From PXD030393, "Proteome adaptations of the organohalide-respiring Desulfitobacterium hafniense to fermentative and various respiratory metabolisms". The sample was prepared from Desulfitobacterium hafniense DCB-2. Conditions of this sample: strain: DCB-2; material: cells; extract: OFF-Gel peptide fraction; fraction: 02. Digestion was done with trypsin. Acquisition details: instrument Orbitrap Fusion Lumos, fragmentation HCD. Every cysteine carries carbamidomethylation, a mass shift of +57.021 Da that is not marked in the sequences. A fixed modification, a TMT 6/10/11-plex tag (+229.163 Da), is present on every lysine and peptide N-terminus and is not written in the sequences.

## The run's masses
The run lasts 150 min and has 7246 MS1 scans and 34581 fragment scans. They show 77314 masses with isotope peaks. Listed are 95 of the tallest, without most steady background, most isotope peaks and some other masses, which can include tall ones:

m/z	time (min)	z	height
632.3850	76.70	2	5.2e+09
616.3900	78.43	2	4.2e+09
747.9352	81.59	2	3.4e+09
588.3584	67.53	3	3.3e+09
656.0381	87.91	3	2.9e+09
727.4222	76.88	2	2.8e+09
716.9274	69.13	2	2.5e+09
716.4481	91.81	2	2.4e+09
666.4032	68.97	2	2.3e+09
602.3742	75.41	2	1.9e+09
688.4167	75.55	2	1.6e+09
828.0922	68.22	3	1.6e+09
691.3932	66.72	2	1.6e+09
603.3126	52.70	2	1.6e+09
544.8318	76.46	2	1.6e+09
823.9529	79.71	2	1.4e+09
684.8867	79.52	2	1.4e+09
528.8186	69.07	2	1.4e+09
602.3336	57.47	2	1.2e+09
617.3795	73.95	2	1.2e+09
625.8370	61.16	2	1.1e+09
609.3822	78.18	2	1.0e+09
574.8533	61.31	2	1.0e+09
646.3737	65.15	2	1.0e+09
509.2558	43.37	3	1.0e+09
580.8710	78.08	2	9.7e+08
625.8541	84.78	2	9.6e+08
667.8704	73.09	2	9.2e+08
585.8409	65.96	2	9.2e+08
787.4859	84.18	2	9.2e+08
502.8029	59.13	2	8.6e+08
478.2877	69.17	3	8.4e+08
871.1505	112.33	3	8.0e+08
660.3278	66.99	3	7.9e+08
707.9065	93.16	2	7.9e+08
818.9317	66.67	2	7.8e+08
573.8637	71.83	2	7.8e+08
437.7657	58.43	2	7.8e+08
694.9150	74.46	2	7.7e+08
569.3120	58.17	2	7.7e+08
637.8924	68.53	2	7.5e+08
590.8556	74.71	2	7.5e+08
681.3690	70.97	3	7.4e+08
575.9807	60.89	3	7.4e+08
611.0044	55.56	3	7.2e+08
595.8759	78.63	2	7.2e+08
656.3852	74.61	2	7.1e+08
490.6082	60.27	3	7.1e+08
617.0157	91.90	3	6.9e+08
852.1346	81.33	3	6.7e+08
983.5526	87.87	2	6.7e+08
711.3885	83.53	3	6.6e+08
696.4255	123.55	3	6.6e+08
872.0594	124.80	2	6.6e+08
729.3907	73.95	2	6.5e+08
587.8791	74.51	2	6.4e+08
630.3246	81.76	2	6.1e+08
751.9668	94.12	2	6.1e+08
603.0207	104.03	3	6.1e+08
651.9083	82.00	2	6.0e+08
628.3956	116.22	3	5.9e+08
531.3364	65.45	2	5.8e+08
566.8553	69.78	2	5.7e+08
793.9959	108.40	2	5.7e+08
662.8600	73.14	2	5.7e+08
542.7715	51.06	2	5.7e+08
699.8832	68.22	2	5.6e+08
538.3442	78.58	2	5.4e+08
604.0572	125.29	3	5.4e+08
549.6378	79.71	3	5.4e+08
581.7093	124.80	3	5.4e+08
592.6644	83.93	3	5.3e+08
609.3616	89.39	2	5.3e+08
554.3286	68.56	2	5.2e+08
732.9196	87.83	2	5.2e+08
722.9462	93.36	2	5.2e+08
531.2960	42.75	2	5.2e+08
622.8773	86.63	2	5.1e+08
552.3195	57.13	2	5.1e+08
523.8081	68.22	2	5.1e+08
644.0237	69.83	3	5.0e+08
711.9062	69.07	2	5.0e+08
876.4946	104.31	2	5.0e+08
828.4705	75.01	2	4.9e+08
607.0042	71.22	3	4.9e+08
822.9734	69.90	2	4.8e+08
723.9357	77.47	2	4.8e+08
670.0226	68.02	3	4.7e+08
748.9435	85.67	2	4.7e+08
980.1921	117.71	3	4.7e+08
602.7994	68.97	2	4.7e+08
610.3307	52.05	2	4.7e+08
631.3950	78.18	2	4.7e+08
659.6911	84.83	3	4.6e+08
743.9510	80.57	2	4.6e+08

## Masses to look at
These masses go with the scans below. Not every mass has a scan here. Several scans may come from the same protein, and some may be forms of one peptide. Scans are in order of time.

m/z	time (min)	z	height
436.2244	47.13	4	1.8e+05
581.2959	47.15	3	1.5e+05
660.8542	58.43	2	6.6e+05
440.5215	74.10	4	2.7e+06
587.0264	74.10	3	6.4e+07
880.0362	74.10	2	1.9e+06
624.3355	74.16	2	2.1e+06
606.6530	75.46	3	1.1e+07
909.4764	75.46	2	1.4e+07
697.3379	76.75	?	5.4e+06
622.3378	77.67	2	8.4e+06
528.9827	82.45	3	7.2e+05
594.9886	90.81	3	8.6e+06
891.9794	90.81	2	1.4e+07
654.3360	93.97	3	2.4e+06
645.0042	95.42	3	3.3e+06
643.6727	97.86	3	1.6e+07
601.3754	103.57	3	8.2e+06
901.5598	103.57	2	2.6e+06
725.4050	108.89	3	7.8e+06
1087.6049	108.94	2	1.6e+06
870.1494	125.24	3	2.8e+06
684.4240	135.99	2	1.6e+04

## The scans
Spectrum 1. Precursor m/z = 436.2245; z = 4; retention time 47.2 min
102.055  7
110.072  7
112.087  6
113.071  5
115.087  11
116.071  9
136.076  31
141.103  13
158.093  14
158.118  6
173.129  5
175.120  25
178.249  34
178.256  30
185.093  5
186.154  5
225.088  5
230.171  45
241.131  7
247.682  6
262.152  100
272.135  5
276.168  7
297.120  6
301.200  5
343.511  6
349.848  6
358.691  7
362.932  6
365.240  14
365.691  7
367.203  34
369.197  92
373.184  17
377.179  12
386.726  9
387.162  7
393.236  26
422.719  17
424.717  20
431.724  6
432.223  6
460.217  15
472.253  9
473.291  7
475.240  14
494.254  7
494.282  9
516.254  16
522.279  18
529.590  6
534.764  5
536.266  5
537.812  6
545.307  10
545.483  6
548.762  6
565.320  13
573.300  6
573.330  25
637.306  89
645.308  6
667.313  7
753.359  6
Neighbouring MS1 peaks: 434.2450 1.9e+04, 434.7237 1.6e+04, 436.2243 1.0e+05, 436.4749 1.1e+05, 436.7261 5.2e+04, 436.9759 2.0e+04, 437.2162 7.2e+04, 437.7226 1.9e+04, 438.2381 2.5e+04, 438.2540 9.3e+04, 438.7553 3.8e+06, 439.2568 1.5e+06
Top hit: YEDTRDSIRDSR
How sure: very strong, 98%
Explained peaks:
175.12: y1
262.15: y2
377.18: y3
367.20: y6^2
424.72: y7^2
369.20: y9^3
393.24: b1
522.28: b2
637.31: b3
548.76: b7^2
158.09: y1-17
516.25: y4-17
358.69: y6-17^2
365.24: a1
494.28: a2
431.72: precursor-18^4
272.14: int. RD
373.18: int. DTR
460.22: int. TRDS
472.25: int. RDSI
102.06: immonium E
112.09: immonium R-17
136.08: immonium Y
230.17: tag ion

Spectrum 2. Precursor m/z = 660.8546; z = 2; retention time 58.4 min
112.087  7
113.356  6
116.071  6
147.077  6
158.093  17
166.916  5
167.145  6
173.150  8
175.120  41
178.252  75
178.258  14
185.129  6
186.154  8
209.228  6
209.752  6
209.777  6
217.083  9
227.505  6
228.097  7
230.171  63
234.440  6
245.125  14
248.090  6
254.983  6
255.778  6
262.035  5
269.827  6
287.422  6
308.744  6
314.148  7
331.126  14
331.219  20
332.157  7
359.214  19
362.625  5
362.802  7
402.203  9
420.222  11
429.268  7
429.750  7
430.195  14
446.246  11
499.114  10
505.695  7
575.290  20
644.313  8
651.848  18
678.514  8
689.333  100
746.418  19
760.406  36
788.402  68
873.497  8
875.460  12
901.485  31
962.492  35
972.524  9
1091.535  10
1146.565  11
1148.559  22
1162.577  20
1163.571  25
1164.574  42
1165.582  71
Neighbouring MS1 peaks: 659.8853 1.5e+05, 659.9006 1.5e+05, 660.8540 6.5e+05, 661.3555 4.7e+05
Top hit: ESENVLASSR
How sure: very strong, 99%
Explained peaks:
175.12: y1
420.22: y4
746.42: y7
875.46: y8
962.49: y9
359.21: b1
446.25: b2
575.29: b3
689.33: b4
788.40: b5
901.49: b6
972.52: b7
158.09: y1-17
245.13: y2-17
332.16: y3-17
331.22: a1
760.41: a5
651.85: precursor-18^2
185.13: int. LA
217.08: int. SE
331.13: int. SEN
430.20: int. SENV
112.09: immonium R-17
230.17: tag ion

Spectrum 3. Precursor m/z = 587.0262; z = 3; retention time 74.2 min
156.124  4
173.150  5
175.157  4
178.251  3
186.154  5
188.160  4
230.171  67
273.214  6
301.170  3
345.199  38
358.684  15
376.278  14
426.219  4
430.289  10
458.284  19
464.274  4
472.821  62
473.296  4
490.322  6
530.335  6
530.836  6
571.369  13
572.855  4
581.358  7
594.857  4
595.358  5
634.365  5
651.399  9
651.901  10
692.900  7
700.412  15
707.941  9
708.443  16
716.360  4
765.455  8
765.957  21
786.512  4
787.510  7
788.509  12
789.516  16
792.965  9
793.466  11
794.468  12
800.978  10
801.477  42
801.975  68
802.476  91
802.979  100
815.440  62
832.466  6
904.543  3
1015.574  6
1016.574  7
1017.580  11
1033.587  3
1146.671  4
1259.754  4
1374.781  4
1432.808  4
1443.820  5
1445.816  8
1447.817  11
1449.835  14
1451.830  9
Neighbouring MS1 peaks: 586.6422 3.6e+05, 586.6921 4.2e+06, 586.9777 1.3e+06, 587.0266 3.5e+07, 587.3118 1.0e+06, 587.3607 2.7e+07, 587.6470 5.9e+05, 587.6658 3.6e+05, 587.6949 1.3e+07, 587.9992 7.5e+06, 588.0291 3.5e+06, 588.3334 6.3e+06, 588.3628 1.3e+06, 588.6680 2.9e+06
Top hit: DILEDKPNK
How sure: very strong, 99%
Explained peaks:
376.28: y1
490.32: y2
472.82: y4^2
530.34: y5^2
594.86: y6^2
651.40: y7^2
707.94: y8^2
345.20: b1
458.28: b2
571.37: b3
700.41: b4
815.44: b5
473.30: y2-17
430.29: a2
581.36: precursor-17^3
230.17: tag ion
530.84: y5^2+i
595.36: y6^2+i
651.90: y7^2+i
708.44: y8^2+i

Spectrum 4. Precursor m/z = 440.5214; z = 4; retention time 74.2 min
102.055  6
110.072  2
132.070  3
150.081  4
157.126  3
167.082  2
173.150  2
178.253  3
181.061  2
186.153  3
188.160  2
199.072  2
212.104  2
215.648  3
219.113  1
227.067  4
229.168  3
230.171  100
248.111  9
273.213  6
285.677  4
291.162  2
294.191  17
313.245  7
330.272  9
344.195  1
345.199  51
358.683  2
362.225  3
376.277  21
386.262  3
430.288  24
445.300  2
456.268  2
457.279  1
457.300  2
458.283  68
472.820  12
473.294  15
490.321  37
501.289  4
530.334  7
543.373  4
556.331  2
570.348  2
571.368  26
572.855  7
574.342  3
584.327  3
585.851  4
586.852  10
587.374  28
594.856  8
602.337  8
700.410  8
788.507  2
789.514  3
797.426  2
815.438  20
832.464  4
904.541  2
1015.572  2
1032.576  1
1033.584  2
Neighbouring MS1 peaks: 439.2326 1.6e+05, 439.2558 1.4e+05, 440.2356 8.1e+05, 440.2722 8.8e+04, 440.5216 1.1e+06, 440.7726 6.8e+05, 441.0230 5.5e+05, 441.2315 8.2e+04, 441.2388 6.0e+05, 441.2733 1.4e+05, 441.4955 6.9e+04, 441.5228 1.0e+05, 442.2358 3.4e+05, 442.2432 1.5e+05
The same neutral mass as scan 3, at another charge and at about the same time. Shared peaks include scan 3's b3, b4, b5, y1, y2, y4^2, y5^2 and y6^2.
Top hit: DILEDKPNK
How sure: very strong, 99%
Explained peaks:
376.28: y1
490.32: y2
587.37: y3
294.19: y3^2
472.82: y4^2
530.33: y5^2
594.86: y6^2
345.20: b1
458.28: b2
571.37: b3
700.41: b4
815.44: b5
586.85: b6^2
473.29: y2-17
570.35: y3-17
285.68: y3-17^2
585.85: y6-18^2
797.43: b5-18
430.29: a2
543.37: a3
212.10: int. PN
584.33: int. EDK-18
602.34: int. EDK
102.06: immonium E
230.17: tag ion

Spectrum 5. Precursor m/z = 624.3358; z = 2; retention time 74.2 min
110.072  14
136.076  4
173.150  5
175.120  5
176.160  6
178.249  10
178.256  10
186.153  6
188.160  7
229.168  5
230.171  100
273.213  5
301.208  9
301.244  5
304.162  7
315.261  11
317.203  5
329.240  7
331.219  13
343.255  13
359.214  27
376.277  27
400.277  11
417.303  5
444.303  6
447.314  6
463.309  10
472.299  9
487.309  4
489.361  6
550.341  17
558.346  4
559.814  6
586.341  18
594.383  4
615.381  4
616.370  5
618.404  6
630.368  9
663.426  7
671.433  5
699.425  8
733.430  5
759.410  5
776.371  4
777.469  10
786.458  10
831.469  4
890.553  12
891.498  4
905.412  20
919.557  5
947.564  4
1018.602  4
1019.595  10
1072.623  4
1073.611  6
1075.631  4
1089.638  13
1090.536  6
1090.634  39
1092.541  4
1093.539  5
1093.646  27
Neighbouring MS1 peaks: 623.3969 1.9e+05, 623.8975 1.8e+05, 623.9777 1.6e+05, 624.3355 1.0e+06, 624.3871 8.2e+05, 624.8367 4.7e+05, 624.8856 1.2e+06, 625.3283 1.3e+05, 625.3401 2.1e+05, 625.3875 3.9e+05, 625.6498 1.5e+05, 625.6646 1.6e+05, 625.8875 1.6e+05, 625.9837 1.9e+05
Top hit: no confident match

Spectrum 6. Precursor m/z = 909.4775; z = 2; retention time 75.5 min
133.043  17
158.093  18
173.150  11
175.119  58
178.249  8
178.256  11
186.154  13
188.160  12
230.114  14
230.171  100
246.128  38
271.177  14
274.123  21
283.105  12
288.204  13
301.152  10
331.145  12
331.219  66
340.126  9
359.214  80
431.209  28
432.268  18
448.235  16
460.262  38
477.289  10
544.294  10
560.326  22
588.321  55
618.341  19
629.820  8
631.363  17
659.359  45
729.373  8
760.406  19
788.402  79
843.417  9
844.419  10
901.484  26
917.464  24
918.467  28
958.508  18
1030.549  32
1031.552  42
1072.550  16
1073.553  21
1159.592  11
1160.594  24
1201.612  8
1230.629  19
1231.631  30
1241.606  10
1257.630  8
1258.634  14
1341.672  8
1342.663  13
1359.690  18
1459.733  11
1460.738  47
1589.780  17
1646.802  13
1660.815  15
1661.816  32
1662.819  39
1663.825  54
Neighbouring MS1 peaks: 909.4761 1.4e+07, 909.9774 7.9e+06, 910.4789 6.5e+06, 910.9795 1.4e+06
Top hit: ETQAELGNQGICLR
How sure: very strong, 99%
Explained peaks:
175.12: y1
288.20: y2
448.24: y3
618.34: y5
917.46: y8
1030.55: y9
1159.59: y10
1230.63: y11
1459.73: y13
359.21: b1
460.26: b2
588.32: b3
659.36: b4
788.40: b5
901.48: b6
958.51: b7
1072.55: b8
1257.63: b10
158.09: y1-17
271.18: y2-17
431.21: y3-17
544.29: y4-17
729.37: y6-17
843.42: y7-17
1341.67: y12-17
331.22: a1
432.27: a2
560.33: a3
631.36: a4
760.41: a5
230.11: int. TQ
246.13: int. IC-28
274.12: int. IC
301.15: int. TQA
331.15: int. GIC
133.04: immonium C(cam)
230.17: tag ion
844.42: y7-17+i
1073.55: b8+i

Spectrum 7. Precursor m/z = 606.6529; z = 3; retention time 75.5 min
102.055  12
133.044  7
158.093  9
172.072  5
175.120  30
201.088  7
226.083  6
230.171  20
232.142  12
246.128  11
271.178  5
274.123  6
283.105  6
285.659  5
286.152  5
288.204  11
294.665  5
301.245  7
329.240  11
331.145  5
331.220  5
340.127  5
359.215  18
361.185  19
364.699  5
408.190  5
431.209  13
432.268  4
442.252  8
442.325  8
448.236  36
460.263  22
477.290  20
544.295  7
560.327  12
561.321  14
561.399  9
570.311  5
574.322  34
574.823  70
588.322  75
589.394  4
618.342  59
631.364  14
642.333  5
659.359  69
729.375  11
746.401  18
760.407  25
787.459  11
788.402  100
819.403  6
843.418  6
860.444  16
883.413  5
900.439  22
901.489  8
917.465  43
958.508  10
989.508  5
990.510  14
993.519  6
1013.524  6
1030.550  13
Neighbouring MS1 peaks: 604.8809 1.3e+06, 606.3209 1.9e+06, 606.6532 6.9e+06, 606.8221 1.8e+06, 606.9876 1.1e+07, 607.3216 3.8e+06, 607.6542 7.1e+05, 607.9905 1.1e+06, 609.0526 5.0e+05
The same neutral mass as scan 6, in a different charge state and at about the same time. Shared peaks include that scan's b6, b7, y1, y2, y3, y5, y8 and y9.
Top hit: ETQAELGNQGICLR
How sure: very strong, 99%
Explained peaks:
175.12: y1
288.20: y2
448.24: y3
561.32: y4
618.34: y5
746.40: y6
860.44: y7
917.47: y8
1030.55: y9
359.22: b1
460.26: b2
588.32: b3
659.36: b4
788.40: b5
901.49: b6
958.51: b7
158.09: y1-17
271.18: y2-17
431.21: y3-17
544.30: y4-17
729.38: y6-17
843.42: y7-17
900.44: y8-17
1013.52: y9-17
442.25: b2-18
570.31: b3-18
642.33: b4-17
331.22: a1
432.27: a2
560.33: a3
631.36: a4
760.41: a5
172.07: int. GN
201.09: int. AE
246.13: int. IC-28
274.12: int. IC
331.15: int. GIC
102.06: immonium E
133.04: immonium C(cam)
230.17: tag ion

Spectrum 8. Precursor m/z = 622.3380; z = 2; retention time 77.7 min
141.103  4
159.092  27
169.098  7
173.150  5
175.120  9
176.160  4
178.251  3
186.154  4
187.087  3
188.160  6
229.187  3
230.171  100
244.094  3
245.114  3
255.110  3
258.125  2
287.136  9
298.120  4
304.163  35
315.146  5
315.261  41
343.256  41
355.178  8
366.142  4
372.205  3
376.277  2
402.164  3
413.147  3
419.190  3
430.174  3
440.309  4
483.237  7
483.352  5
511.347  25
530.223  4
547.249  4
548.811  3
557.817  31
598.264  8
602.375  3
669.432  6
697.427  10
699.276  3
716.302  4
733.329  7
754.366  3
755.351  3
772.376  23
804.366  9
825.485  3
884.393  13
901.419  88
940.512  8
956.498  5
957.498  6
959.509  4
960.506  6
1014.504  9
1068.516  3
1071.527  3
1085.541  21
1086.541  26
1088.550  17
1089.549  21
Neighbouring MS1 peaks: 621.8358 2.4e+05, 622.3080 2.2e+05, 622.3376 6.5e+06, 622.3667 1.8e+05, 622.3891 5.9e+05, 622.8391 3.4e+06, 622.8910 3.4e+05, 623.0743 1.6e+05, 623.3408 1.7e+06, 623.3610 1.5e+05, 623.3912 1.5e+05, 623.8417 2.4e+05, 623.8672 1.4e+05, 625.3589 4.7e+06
Top hit: LPAWQDRE
How sure: very strong, 99%
Explained peaks:
304.16: y2
419.19: y3
547.25: y4
733.33: y5
804.37: y6
901.42: y7
343.26: b1
440.31: b2
511.35: b3
697.43: b4
825.49: b5
940.51: b6
548.81: b7^2
287.14: y2-17
402.16: y3-17
530.22: y4-17
716.30: y5-17
884.39: y7-17
315.26: a1
483.35: a3
669.43: a4
141.10: int. PA-28
169.10: int. PA
244.09: int. QD
258.13: int. AW
315.15: int. WQ
355.18: int. PAW
430.17: int. WQD
483.24: int. PAWQ
598.26: int. PAWQD
754.37: int. PAWQDR
159.09: immonium W
230.17: tag ion

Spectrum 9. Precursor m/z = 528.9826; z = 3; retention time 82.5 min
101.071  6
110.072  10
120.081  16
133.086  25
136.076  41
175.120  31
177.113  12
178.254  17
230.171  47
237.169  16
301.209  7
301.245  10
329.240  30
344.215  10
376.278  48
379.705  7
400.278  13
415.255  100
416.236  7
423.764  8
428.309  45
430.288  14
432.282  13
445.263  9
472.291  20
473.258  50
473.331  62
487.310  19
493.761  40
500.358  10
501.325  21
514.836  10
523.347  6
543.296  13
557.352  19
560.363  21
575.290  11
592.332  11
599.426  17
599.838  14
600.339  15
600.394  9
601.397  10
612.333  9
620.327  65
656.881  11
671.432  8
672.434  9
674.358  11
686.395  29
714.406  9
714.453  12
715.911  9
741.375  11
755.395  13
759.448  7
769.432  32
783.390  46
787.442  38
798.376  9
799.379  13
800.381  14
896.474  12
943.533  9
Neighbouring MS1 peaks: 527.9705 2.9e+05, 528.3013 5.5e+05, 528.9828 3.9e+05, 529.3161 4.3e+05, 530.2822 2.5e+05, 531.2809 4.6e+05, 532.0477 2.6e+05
Top hit: NREEIDVLLVR
How sure: moderate, 80%
Competing matches: NEREIDVLLVR (very weak, 5%)
Explained peaks (best match):
175.12: y1
500.36: y4
599.43: y5
714.45: y6
344.22: b1
379.71: b4^2
493.76: b6^2
543.30: b7^2
599.84: b8^2
612.33: b3-17
741.38: b4-17
230.17: tag ion
600.34: b8^2+i

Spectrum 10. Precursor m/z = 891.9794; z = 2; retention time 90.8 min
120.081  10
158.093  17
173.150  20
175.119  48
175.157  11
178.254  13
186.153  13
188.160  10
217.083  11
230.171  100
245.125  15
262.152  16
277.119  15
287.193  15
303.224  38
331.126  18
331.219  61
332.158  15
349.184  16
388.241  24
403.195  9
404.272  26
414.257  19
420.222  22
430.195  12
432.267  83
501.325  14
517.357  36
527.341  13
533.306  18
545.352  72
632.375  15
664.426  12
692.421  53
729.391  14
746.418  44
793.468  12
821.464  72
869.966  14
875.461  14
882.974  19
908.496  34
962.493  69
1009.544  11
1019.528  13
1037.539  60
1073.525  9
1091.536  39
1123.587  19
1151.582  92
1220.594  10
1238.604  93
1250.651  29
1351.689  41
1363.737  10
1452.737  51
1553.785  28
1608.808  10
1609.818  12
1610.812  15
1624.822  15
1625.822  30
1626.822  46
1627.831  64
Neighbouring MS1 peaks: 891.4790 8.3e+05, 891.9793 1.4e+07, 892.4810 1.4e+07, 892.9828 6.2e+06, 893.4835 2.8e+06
Against scan 2, this peptide measures about 462.25 Da heavier. The peaks in common include that scan's y1, y4, y7, y8 and y9. Shifted by that mass: scan 2's b1 to 821.46 (b5 here), b2 to 908.50 (b6 here), b3 to 1037.54 (b7 here), b4 to 1151.58 (b8 here), b5 to 1250.65 (b9 here).
Top hit: TTIFESENVLASSR
How sure: very strong, 99%
Explained peaks:
175.12: y1
262.15: y2
349.18: y3
420.22: y4
533.31: y5
632.38: y6
746.42: y7
875.46: y8
962.49: y9
1091.54: y10
1238.60: y11
1351.69: y12
1452.74: y13
331.22: b1
432.27: b2
545.35: b3
692.42: b4
821.46: b5
908.50: b6
1037.54: b7
1151.58: b8
1250.65: b9
1363.74: b10
158.09: y1-17
245.13: y2-17
332.16: y3-17
403.20: y4-17
729.39: y7-17
1073.53: y10-18
1220.59: y11-18
414.26: b2-18
527.34: b3-18
1019.53: b7-18
303.22: a1
404.27: a2
517.36: a3
664.43: a4
793.47: a5
1009.54: a7
1123.59: a8
882.97: precursor-18^2
217.08: int. ES
277.12: int. FE
331.13: int. SEN
430.20: int. SENV
120.08: immonium F
230.17: tag ion

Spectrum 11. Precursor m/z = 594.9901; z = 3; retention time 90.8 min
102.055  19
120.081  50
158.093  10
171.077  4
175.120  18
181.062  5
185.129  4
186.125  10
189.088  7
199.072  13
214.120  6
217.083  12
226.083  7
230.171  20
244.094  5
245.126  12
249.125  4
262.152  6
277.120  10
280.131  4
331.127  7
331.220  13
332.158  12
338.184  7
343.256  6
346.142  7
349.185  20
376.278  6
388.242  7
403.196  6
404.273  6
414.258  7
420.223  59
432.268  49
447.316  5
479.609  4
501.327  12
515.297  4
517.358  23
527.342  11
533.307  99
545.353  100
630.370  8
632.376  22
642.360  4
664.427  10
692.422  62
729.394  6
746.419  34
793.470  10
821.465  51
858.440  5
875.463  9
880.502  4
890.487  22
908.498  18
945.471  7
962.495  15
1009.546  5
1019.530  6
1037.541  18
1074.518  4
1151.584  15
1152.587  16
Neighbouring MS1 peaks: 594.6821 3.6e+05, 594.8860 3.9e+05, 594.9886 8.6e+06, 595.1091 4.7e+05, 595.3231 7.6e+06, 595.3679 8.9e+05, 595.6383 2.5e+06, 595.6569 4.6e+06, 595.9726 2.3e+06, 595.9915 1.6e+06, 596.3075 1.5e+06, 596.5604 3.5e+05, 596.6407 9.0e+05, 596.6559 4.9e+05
Same neutral mass as scan 10, in a different charge state and at about the same time. Shared peaks include scan 10's y2, y3, y4, y5, y6, y7, y8 and y9.
Top hit: TTIFESENVLASSR
How sure: very strong, 99%
Explained peaks:
175.12: y1
262.15: y2
349.19: y3
420.22: y4
533.31: y5
632.38: y6
746.42: y7
875.46: y8
962.50: y9
331.22: b1
432.27: b2
545.35: b3
692.42: b4
821.47: b5
908.50: b6
1037.54: b7
1151.58: b8
158.09: y1-17
245.13: y2-17
332.16: y3-17
403.20: y4-17
515.30: y5-18
729.39: y7-17
858.44: y8-17
945.47: y9-17
1074.52: y10-17
414.26: b2-18
527.34: b3-18
890.49: b6-18
1019.53: b7-18
404.27: a2
517.36: a3
664.43: a4
793.47: a5
880.50: a6
1009.55: a7
185.13: int. LA
186.13: int. NV-28
189.09: int. ES-28
199.07: int. ES-18
214.12: int. NV
217.08: int. ES
226.08: int. EN-18
244.09: int. EN
249.13: int. FE-28
277.12: int. FE
331.13: int. SEN
102.06: immonium E
120.08: immonium F
230.17: tag ion
1152.59: b8+i

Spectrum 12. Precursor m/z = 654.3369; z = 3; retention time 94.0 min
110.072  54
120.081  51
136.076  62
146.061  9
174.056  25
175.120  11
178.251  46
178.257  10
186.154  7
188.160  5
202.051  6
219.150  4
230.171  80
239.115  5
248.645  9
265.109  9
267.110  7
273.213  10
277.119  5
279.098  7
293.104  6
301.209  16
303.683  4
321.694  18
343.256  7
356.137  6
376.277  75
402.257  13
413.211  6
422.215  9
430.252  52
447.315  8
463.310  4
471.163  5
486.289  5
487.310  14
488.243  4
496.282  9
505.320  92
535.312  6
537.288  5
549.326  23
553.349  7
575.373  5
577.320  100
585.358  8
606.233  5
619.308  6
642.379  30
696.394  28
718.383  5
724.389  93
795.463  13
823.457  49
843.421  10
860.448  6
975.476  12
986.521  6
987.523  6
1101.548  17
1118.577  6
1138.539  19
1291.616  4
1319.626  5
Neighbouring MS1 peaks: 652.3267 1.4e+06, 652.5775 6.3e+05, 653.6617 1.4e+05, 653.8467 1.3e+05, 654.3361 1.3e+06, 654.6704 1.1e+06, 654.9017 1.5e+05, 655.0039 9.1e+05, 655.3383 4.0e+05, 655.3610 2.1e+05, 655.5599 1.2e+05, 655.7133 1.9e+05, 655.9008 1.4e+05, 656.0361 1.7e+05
Top hit: AEFFVYDW[Dioxidation]HEK
How sure: strong, 90%
Explained peaks:
376.28: y1
505.32: y2
642.38: y3
321.69: y3^2
860.45: y4
975.48: y5
488.24: y5^2
1138.54: y6
619.31: y7^2
301.21: b1
430.25: b2
577.32: b3
724.39: b4
823.46: b5
986.52: b6
1101.55: b7
1319.63: b8
487.31: y2-18
843.42: y4-17
422.22: y4-17^2
273.21: a1
402.26: a2
549.33: a3
696.39: a4
795.46: a5
1291.62: a8
239.12: int. HE-28
267.11: int. HE
277.12: int. EF
279.10: int. YD
356.14: int. W[Dioxidation]H
471.16: int. DW[Dioxidation]H
110.07: immonium H
120.08: immonium F
136.08: immonium Y
230.17: tag ion
987.52: b6+i

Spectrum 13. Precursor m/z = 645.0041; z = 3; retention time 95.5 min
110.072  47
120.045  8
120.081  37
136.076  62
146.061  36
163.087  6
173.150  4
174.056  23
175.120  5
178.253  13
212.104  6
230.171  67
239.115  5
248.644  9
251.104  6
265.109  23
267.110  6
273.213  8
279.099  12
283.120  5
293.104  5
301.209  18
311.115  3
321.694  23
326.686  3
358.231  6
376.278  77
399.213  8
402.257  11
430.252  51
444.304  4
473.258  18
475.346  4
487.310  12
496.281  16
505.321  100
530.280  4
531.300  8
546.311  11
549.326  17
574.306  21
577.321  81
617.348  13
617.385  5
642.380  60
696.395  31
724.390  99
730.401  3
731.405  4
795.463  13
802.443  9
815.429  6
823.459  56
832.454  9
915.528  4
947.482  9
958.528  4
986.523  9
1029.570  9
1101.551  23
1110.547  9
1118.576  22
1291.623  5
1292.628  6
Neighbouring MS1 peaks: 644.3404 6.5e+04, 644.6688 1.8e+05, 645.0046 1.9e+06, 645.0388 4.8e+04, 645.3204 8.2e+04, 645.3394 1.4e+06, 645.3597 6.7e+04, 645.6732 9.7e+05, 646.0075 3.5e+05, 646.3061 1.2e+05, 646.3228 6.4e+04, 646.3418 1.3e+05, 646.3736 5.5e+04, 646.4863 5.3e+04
Relative to scan 12, the neutral mass is about 28.00 Da lighter. The peaks in common include scan 12's b4, b5, b6, b7, y1, y2, y3 and y3^2. Moved by the same mass: that scan's b8 to 1291.62, y4 to 832.45, y5 to 947.48, y6 to 1110.55.
Top hit: AEFFVYDW[Trp->Kynurenin]HEK
How sure: strong, 90%
Explained peaks:
376.28: y1
505.32: y2
642.38: y3
321.69: y3^2
832.45: y4
947.48: y5
1110.55: y6
301.21: b1
430.25: b2
577.32: b3
724.39: b4
823.46: b5
986.52: b6
1101.55: b7
1291.62: b8
487.31: y2-18
815.43: y4-17
273.21: a1
402.26: a2
549.33: a3
696.40: a4
795.46: a5
958.53: a6
239.12: int. HE-28
251.10: int. YD-28
267.11: int. HE
279.10: int. YD
110.07: immonium H
120.08: immonium F
136.08: immonium Y
230.17: tag ion
1292.63: b8+i

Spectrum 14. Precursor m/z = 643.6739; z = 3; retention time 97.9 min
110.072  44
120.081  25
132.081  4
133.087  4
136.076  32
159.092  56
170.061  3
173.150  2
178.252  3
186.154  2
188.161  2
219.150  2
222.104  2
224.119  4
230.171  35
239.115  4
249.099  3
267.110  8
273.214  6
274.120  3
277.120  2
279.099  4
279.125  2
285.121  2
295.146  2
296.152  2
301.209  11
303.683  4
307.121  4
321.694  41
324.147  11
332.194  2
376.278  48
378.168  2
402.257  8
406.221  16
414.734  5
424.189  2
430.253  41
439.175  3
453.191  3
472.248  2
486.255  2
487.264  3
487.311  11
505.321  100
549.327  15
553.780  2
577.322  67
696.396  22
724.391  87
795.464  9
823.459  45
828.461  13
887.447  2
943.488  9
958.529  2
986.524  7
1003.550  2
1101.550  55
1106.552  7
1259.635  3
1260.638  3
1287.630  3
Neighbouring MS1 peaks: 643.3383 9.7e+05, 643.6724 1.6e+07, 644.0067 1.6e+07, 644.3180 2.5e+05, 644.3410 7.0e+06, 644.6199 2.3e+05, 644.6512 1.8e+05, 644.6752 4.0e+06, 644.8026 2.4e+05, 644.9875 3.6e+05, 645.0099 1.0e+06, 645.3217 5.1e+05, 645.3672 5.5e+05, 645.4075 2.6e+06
Compared with scan 13, this peptide measures about 3.99 Da lighter. The peaks in common include that scan's b3, b4, b5, b6, b7, y1, y2 and y3^2. Shifted by that mass: that scan's b8 to 1287.63, y4 to 828.46, y5 to 943.49, y6 to 1106.55.
Top hit: AEFFVYDWHEK
How sure: very strong, 99%
Explained peaks:
376.28: y1
505.32: y2
321.69: y3^2
828.46: y4
414.73: y4^2
943.49: y5
472.25: y5^2
1106.55: y6
553.78: y6^2
301.21: b1
430.25: b2
577.32: b3
724.39: b4
823.46: b5
986.52: b6
1101.55: b7
1287.63: b8
487.31: y2-18
406.22: y4-17^2
273.21: a1
402.26: a2
549.33: a3
696.40: a4
795.46: a5
958.53: a6
1259.64: a8
239.12: int. HE-28
249.10: int. HE-18
267.11: int. HE
277.12: int. EF
279.10: int. YD
295.15: int. FF
296.15: int. WH-28
324.15: int. WH
378.17: int. VYD
424.19: int. EFF
439.18: int. DWH
453.19: int. WHE
110.07: immonium H
120.08: immonium F
136.08: immonium Y
159.09: immonium W
230.17: tag ion
1260.64: a8+i

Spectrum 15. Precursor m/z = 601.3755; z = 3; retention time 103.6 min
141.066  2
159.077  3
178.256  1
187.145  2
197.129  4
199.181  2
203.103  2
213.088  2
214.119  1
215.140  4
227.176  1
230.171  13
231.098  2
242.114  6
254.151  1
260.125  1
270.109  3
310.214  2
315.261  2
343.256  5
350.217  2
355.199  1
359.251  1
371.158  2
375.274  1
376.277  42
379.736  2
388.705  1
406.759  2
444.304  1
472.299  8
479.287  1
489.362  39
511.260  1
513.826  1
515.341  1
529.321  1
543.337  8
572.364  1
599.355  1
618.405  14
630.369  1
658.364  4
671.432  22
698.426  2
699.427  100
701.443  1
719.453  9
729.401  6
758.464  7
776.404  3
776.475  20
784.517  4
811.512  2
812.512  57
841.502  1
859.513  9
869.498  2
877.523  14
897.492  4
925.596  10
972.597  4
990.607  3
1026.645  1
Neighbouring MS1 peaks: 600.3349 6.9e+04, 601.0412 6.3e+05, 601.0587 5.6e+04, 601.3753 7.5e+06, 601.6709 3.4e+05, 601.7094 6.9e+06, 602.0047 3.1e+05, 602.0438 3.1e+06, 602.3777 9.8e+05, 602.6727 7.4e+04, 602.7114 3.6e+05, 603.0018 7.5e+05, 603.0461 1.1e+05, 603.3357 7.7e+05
Top hit: LEAGVILTGTEIK
How sure: very strong, 99%
Explained peaks:
376.28: y1
489.36: y2
618.41: y3
719.45: y4
776.48: y5
877.52: y6
990.61: y7
343.26: b1
472.30: b2
543.34: b3
699.43: b5
812.51: b6
925.60: b7
1026.65: b8
359.25: y1-17
701.44: y4-18
758.46: y5-18
379.74: y5-18^2
859.51: y6-18
972.60: y7-18
315.26: a1
444.30: a2
515.34: a3
671.43: a5
784.52: a6
141.07: int. TG-18
159.08: int. TG
187.15: int. LT-28
197.13: int. LT-18
199.18: int. IL-28
203.10: int. TE-28
213.09: int. TE-18
215.14: int. LT
227.18: int. IL
231.10: int. TE
242.11: int. TGT-18
260.13: int. TGT
230.17: tag ion

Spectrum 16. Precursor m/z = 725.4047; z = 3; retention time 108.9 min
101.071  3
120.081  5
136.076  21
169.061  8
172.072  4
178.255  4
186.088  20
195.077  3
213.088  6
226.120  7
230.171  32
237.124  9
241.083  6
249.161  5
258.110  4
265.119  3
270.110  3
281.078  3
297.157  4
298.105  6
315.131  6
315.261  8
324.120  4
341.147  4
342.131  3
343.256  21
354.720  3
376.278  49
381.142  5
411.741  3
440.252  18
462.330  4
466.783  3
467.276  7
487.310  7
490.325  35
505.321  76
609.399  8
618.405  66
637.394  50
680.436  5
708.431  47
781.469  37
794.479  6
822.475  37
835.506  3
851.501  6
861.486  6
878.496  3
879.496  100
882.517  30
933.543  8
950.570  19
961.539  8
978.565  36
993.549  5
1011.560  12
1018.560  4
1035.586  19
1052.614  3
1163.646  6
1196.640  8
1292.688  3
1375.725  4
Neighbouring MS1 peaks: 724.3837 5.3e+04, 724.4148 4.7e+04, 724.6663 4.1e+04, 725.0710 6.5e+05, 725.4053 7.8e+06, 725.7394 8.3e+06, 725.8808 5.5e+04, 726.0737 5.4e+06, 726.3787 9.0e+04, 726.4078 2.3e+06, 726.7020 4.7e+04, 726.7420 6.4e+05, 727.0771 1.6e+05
Top hit: LFFANGVGQETYLEK
How sure: very strong, 99%
Explained peaks:
376.28: y1
505.32: y2
618.41: y3
781.47: y4
882.52: y5
1011.56: y6
1196.64: y8
343.26: b1
490.33: b2
637.39: b3
708.43: b4
822.48: b5
879.50: b6
978.57: b7
1035.59: b8
1163.65: b9
1292.69: b10
487.31: y2-18
993.55: y6-18
861.49: b6-18
961.54: b7-17
1018.56: b8-17
1375.73: b11-18
315.26: a1
462.33: a2
609.40: a3
680.44: a4
794.48: a5
851.50: a6
950.57: a7
172.07: int. NG
186.09: int. AN
237.12: int. TY-28
258.11: int. QE
265.12: int. TY
315.13: int. GQE
101.07: immonium Q
120.08: immonium F
136.08: immonium Y
230.17: tag ion

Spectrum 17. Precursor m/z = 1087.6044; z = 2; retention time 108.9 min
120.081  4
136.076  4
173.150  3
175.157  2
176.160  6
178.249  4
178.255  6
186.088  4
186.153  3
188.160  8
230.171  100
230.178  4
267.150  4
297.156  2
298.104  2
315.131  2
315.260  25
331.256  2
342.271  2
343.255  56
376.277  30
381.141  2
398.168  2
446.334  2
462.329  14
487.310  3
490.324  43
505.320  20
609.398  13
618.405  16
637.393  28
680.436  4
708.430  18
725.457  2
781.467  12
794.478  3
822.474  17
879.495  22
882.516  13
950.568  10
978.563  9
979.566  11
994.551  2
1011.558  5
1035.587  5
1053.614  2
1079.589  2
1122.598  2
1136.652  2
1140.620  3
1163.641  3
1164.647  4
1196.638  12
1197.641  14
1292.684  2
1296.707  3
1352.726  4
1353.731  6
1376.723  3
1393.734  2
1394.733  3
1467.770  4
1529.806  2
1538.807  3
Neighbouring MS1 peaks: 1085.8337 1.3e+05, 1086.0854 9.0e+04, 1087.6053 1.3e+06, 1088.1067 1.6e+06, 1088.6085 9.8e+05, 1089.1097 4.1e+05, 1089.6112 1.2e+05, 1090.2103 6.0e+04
The same neutral mass as scan 16, in a different charge state and at about the same time. Shared peaks include that scan's b10, y1, y2, y3, y4, y5, y6 and y8.
Top hit: LFFANGVGQETYLEK
How sure: very strong, 99%
Explained peaks:
376.28: y1
505.32: y2
618.41: y3
781.47: y4
882.52: y5
1011.56: y6
1196.64: y8
1352.73: y10
343.26: b1
490.32: b2
637.39: b3
708.43: b4
822.47: b5
879.50: b6
978.56: b7
1035.59: b8
1163.64: b9
1292.68: b10
1393.73: b11
487.31: y2-18
1122.60: y7-17
315.26: a1
462.33: a2
609.40: a3
680.44: a4
794.48: a5
950.57: a7
186.09: int. AN
315.13: int. GQE
120.08: immonium F
136.08: immonium Y
230.17: tag ion
979.57: b7+i
1164.65: b9+i
1197.64: y8+i
1353.73: y10+i
1394.73: b11+i

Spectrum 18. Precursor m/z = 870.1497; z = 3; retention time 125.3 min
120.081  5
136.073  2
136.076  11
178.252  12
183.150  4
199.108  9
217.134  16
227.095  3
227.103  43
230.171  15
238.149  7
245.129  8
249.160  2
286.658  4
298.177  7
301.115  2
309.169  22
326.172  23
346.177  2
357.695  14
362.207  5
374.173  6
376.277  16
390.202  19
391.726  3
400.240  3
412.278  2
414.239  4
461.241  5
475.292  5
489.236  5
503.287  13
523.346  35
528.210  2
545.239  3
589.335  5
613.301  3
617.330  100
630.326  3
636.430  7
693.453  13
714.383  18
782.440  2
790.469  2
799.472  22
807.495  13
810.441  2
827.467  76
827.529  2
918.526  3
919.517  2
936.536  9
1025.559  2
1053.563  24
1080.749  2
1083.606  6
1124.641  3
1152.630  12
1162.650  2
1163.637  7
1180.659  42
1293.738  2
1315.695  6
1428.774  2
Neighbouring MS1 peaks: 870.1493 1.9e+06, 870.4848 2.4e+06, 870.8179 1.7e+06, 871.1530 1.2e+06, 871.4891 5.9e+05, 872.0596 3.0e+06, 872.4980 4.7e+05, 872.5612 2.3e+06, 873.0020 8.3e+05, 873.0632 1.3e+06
Top hit: CINPLPEVYIPFENGIFK
How sure: very strong, 99%
Explained peaks:
376.28: y1
523.35: y2
636.43: y3
693.45: y4
807.50: y5
936.54: y6
1083.61: y7
1180.66: y8
1293.74: y9
390.20: b1
503.29: b2
617.33: b3
714.38: b4
827.47: b5
1053.56: b7
1152.63: b8
1315.70: b9
1428.77: b10
790.47: y5-17
918.53: y6-18
919.52: y6-17
1162.65: y8-18
1163.64: y8-17
810.44: b5-17
362.21: a1
475.29: a2
589.34: a3
799.47: a5
1124.64: a8
199.11: int. PE-28
217.13: int. PF-28
227.10: int. PE
245.13: int. PF
301.12: int. ENG
326.17: int. PEV
374.17: int. PFE
489.24: int. PEVY
545.24: int. PFENG
120.08: immonium F
136.08: immonium Y
230.17: tag ion

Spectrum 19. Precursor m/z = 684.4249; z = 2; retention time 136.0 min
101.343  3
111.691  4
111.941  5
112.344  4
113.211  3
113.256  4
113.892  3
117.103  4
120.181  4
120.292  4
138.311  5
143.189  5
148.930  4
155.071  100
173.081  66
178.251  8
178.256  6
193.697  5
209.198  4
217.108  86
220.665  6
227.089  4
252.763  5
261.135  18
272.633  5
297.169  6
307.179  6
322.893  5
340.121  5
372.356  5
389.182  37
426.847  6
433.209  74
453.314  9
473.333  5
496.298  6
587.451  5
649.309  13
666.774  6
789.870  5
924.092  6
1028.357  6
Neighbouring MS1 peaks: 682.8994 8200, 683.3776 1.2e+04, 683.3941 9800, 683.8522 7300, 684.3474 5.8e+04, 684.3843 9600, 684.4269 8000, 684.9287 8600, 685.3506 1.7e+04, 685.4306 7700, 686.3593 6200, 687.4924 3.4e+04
Top hit: no confident match

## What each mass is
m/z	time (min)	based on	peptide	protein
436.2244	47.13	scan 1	YEDTRDSIRDSR	Molybdopterin oxidoreductase (B8FQ28)
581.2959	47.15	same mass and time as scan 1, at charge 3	YEDTRDSIRDSR	Molybdopterin oxidoreductase (B8FQ28)
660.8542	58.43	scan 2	ESENVLASSR	Molybdopterin oxidoreductase (B8FQ28)
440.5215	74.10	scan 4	DILEDKPNK	Molybdopterin oxidoreductase (B8FQ28)
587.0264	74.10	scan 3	DILEDKPNK	Molybdopterin oxidoreductase (B8FQ28)
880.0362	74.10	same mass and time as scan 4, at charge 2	DILEDKPNK	Molybdopterin oxidoreductase (B8FQ28)
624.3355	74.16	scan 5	unknown	-
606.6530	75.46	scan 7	ETQAELGNQGICLR	Molybdopterin oxidoreductase (B8FQ28)
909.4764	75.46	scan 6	ETQAELGNQGICLR	Molybdopterin oxidoreductase (B8FQ28)
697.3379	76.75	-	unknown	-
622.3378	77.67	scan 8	LPAWQDRE	Putative zinc ribbon domain-containing protein (B8FSI2)
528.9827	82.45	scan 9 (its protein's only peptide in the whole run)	NREEIDVLLVR (uncertain)	Isocitrate/isopropylmalate dehydrogenase (B8FQF2), if the peptide is right (rests on one peptide)
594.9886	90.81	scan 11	TTIFESENVLASSR	Molybdopterin oxidoreductase (B8FQ28)
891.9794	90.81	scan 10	TTIFESENVLASSR	Molybdopterin oxidoreductase (B8FQ28)
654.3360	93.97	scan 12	AEFFVYDW[Dioxidation]HEK	Molybdopterin oxidoreductase (B8FQ28)
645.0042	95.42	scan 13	AEFFVYDW[Trp->Kynurenin]HEK	Molybdopterin oxidoreductase (B8FQ28)
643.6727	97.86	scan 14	AEFFVYDWHEK	Molybdopterin oxidoreductase (B8FQ28)
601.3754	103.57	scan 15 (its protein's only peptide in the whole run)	LEAGVILTGTEIK	smpB (rests on one peptide)
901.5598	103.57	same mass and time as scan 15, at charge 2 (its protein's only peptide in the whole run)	LEAGVILTGTEIK	smpB (rests on one peptide)
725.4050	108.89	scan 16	LFFANGVGQETYLEK	Periplasmic solute binding protein (B8FYU8)
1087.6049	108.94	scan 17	LFFANGVGQETYLEK	Periplasmic solute binding protein (B8FYU8)
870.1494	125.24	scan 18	CINPLPEVYIPFENGIFK	Molybdopterin oxidoreductase (B8FQ28)
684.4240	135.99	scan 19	unknown	-

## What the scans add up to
- Scans 1, 2, 3, 4, 6, 7, 10, 11, 12, 13, 14 and 18: 7 peptides of Molybdopterin oxidoreductase (Dhaf_3471, B8FQ28). These scans cover residues 138-151, 199-210, 466-474, 526-539, 603-620 and 626-636 of its 778 residues.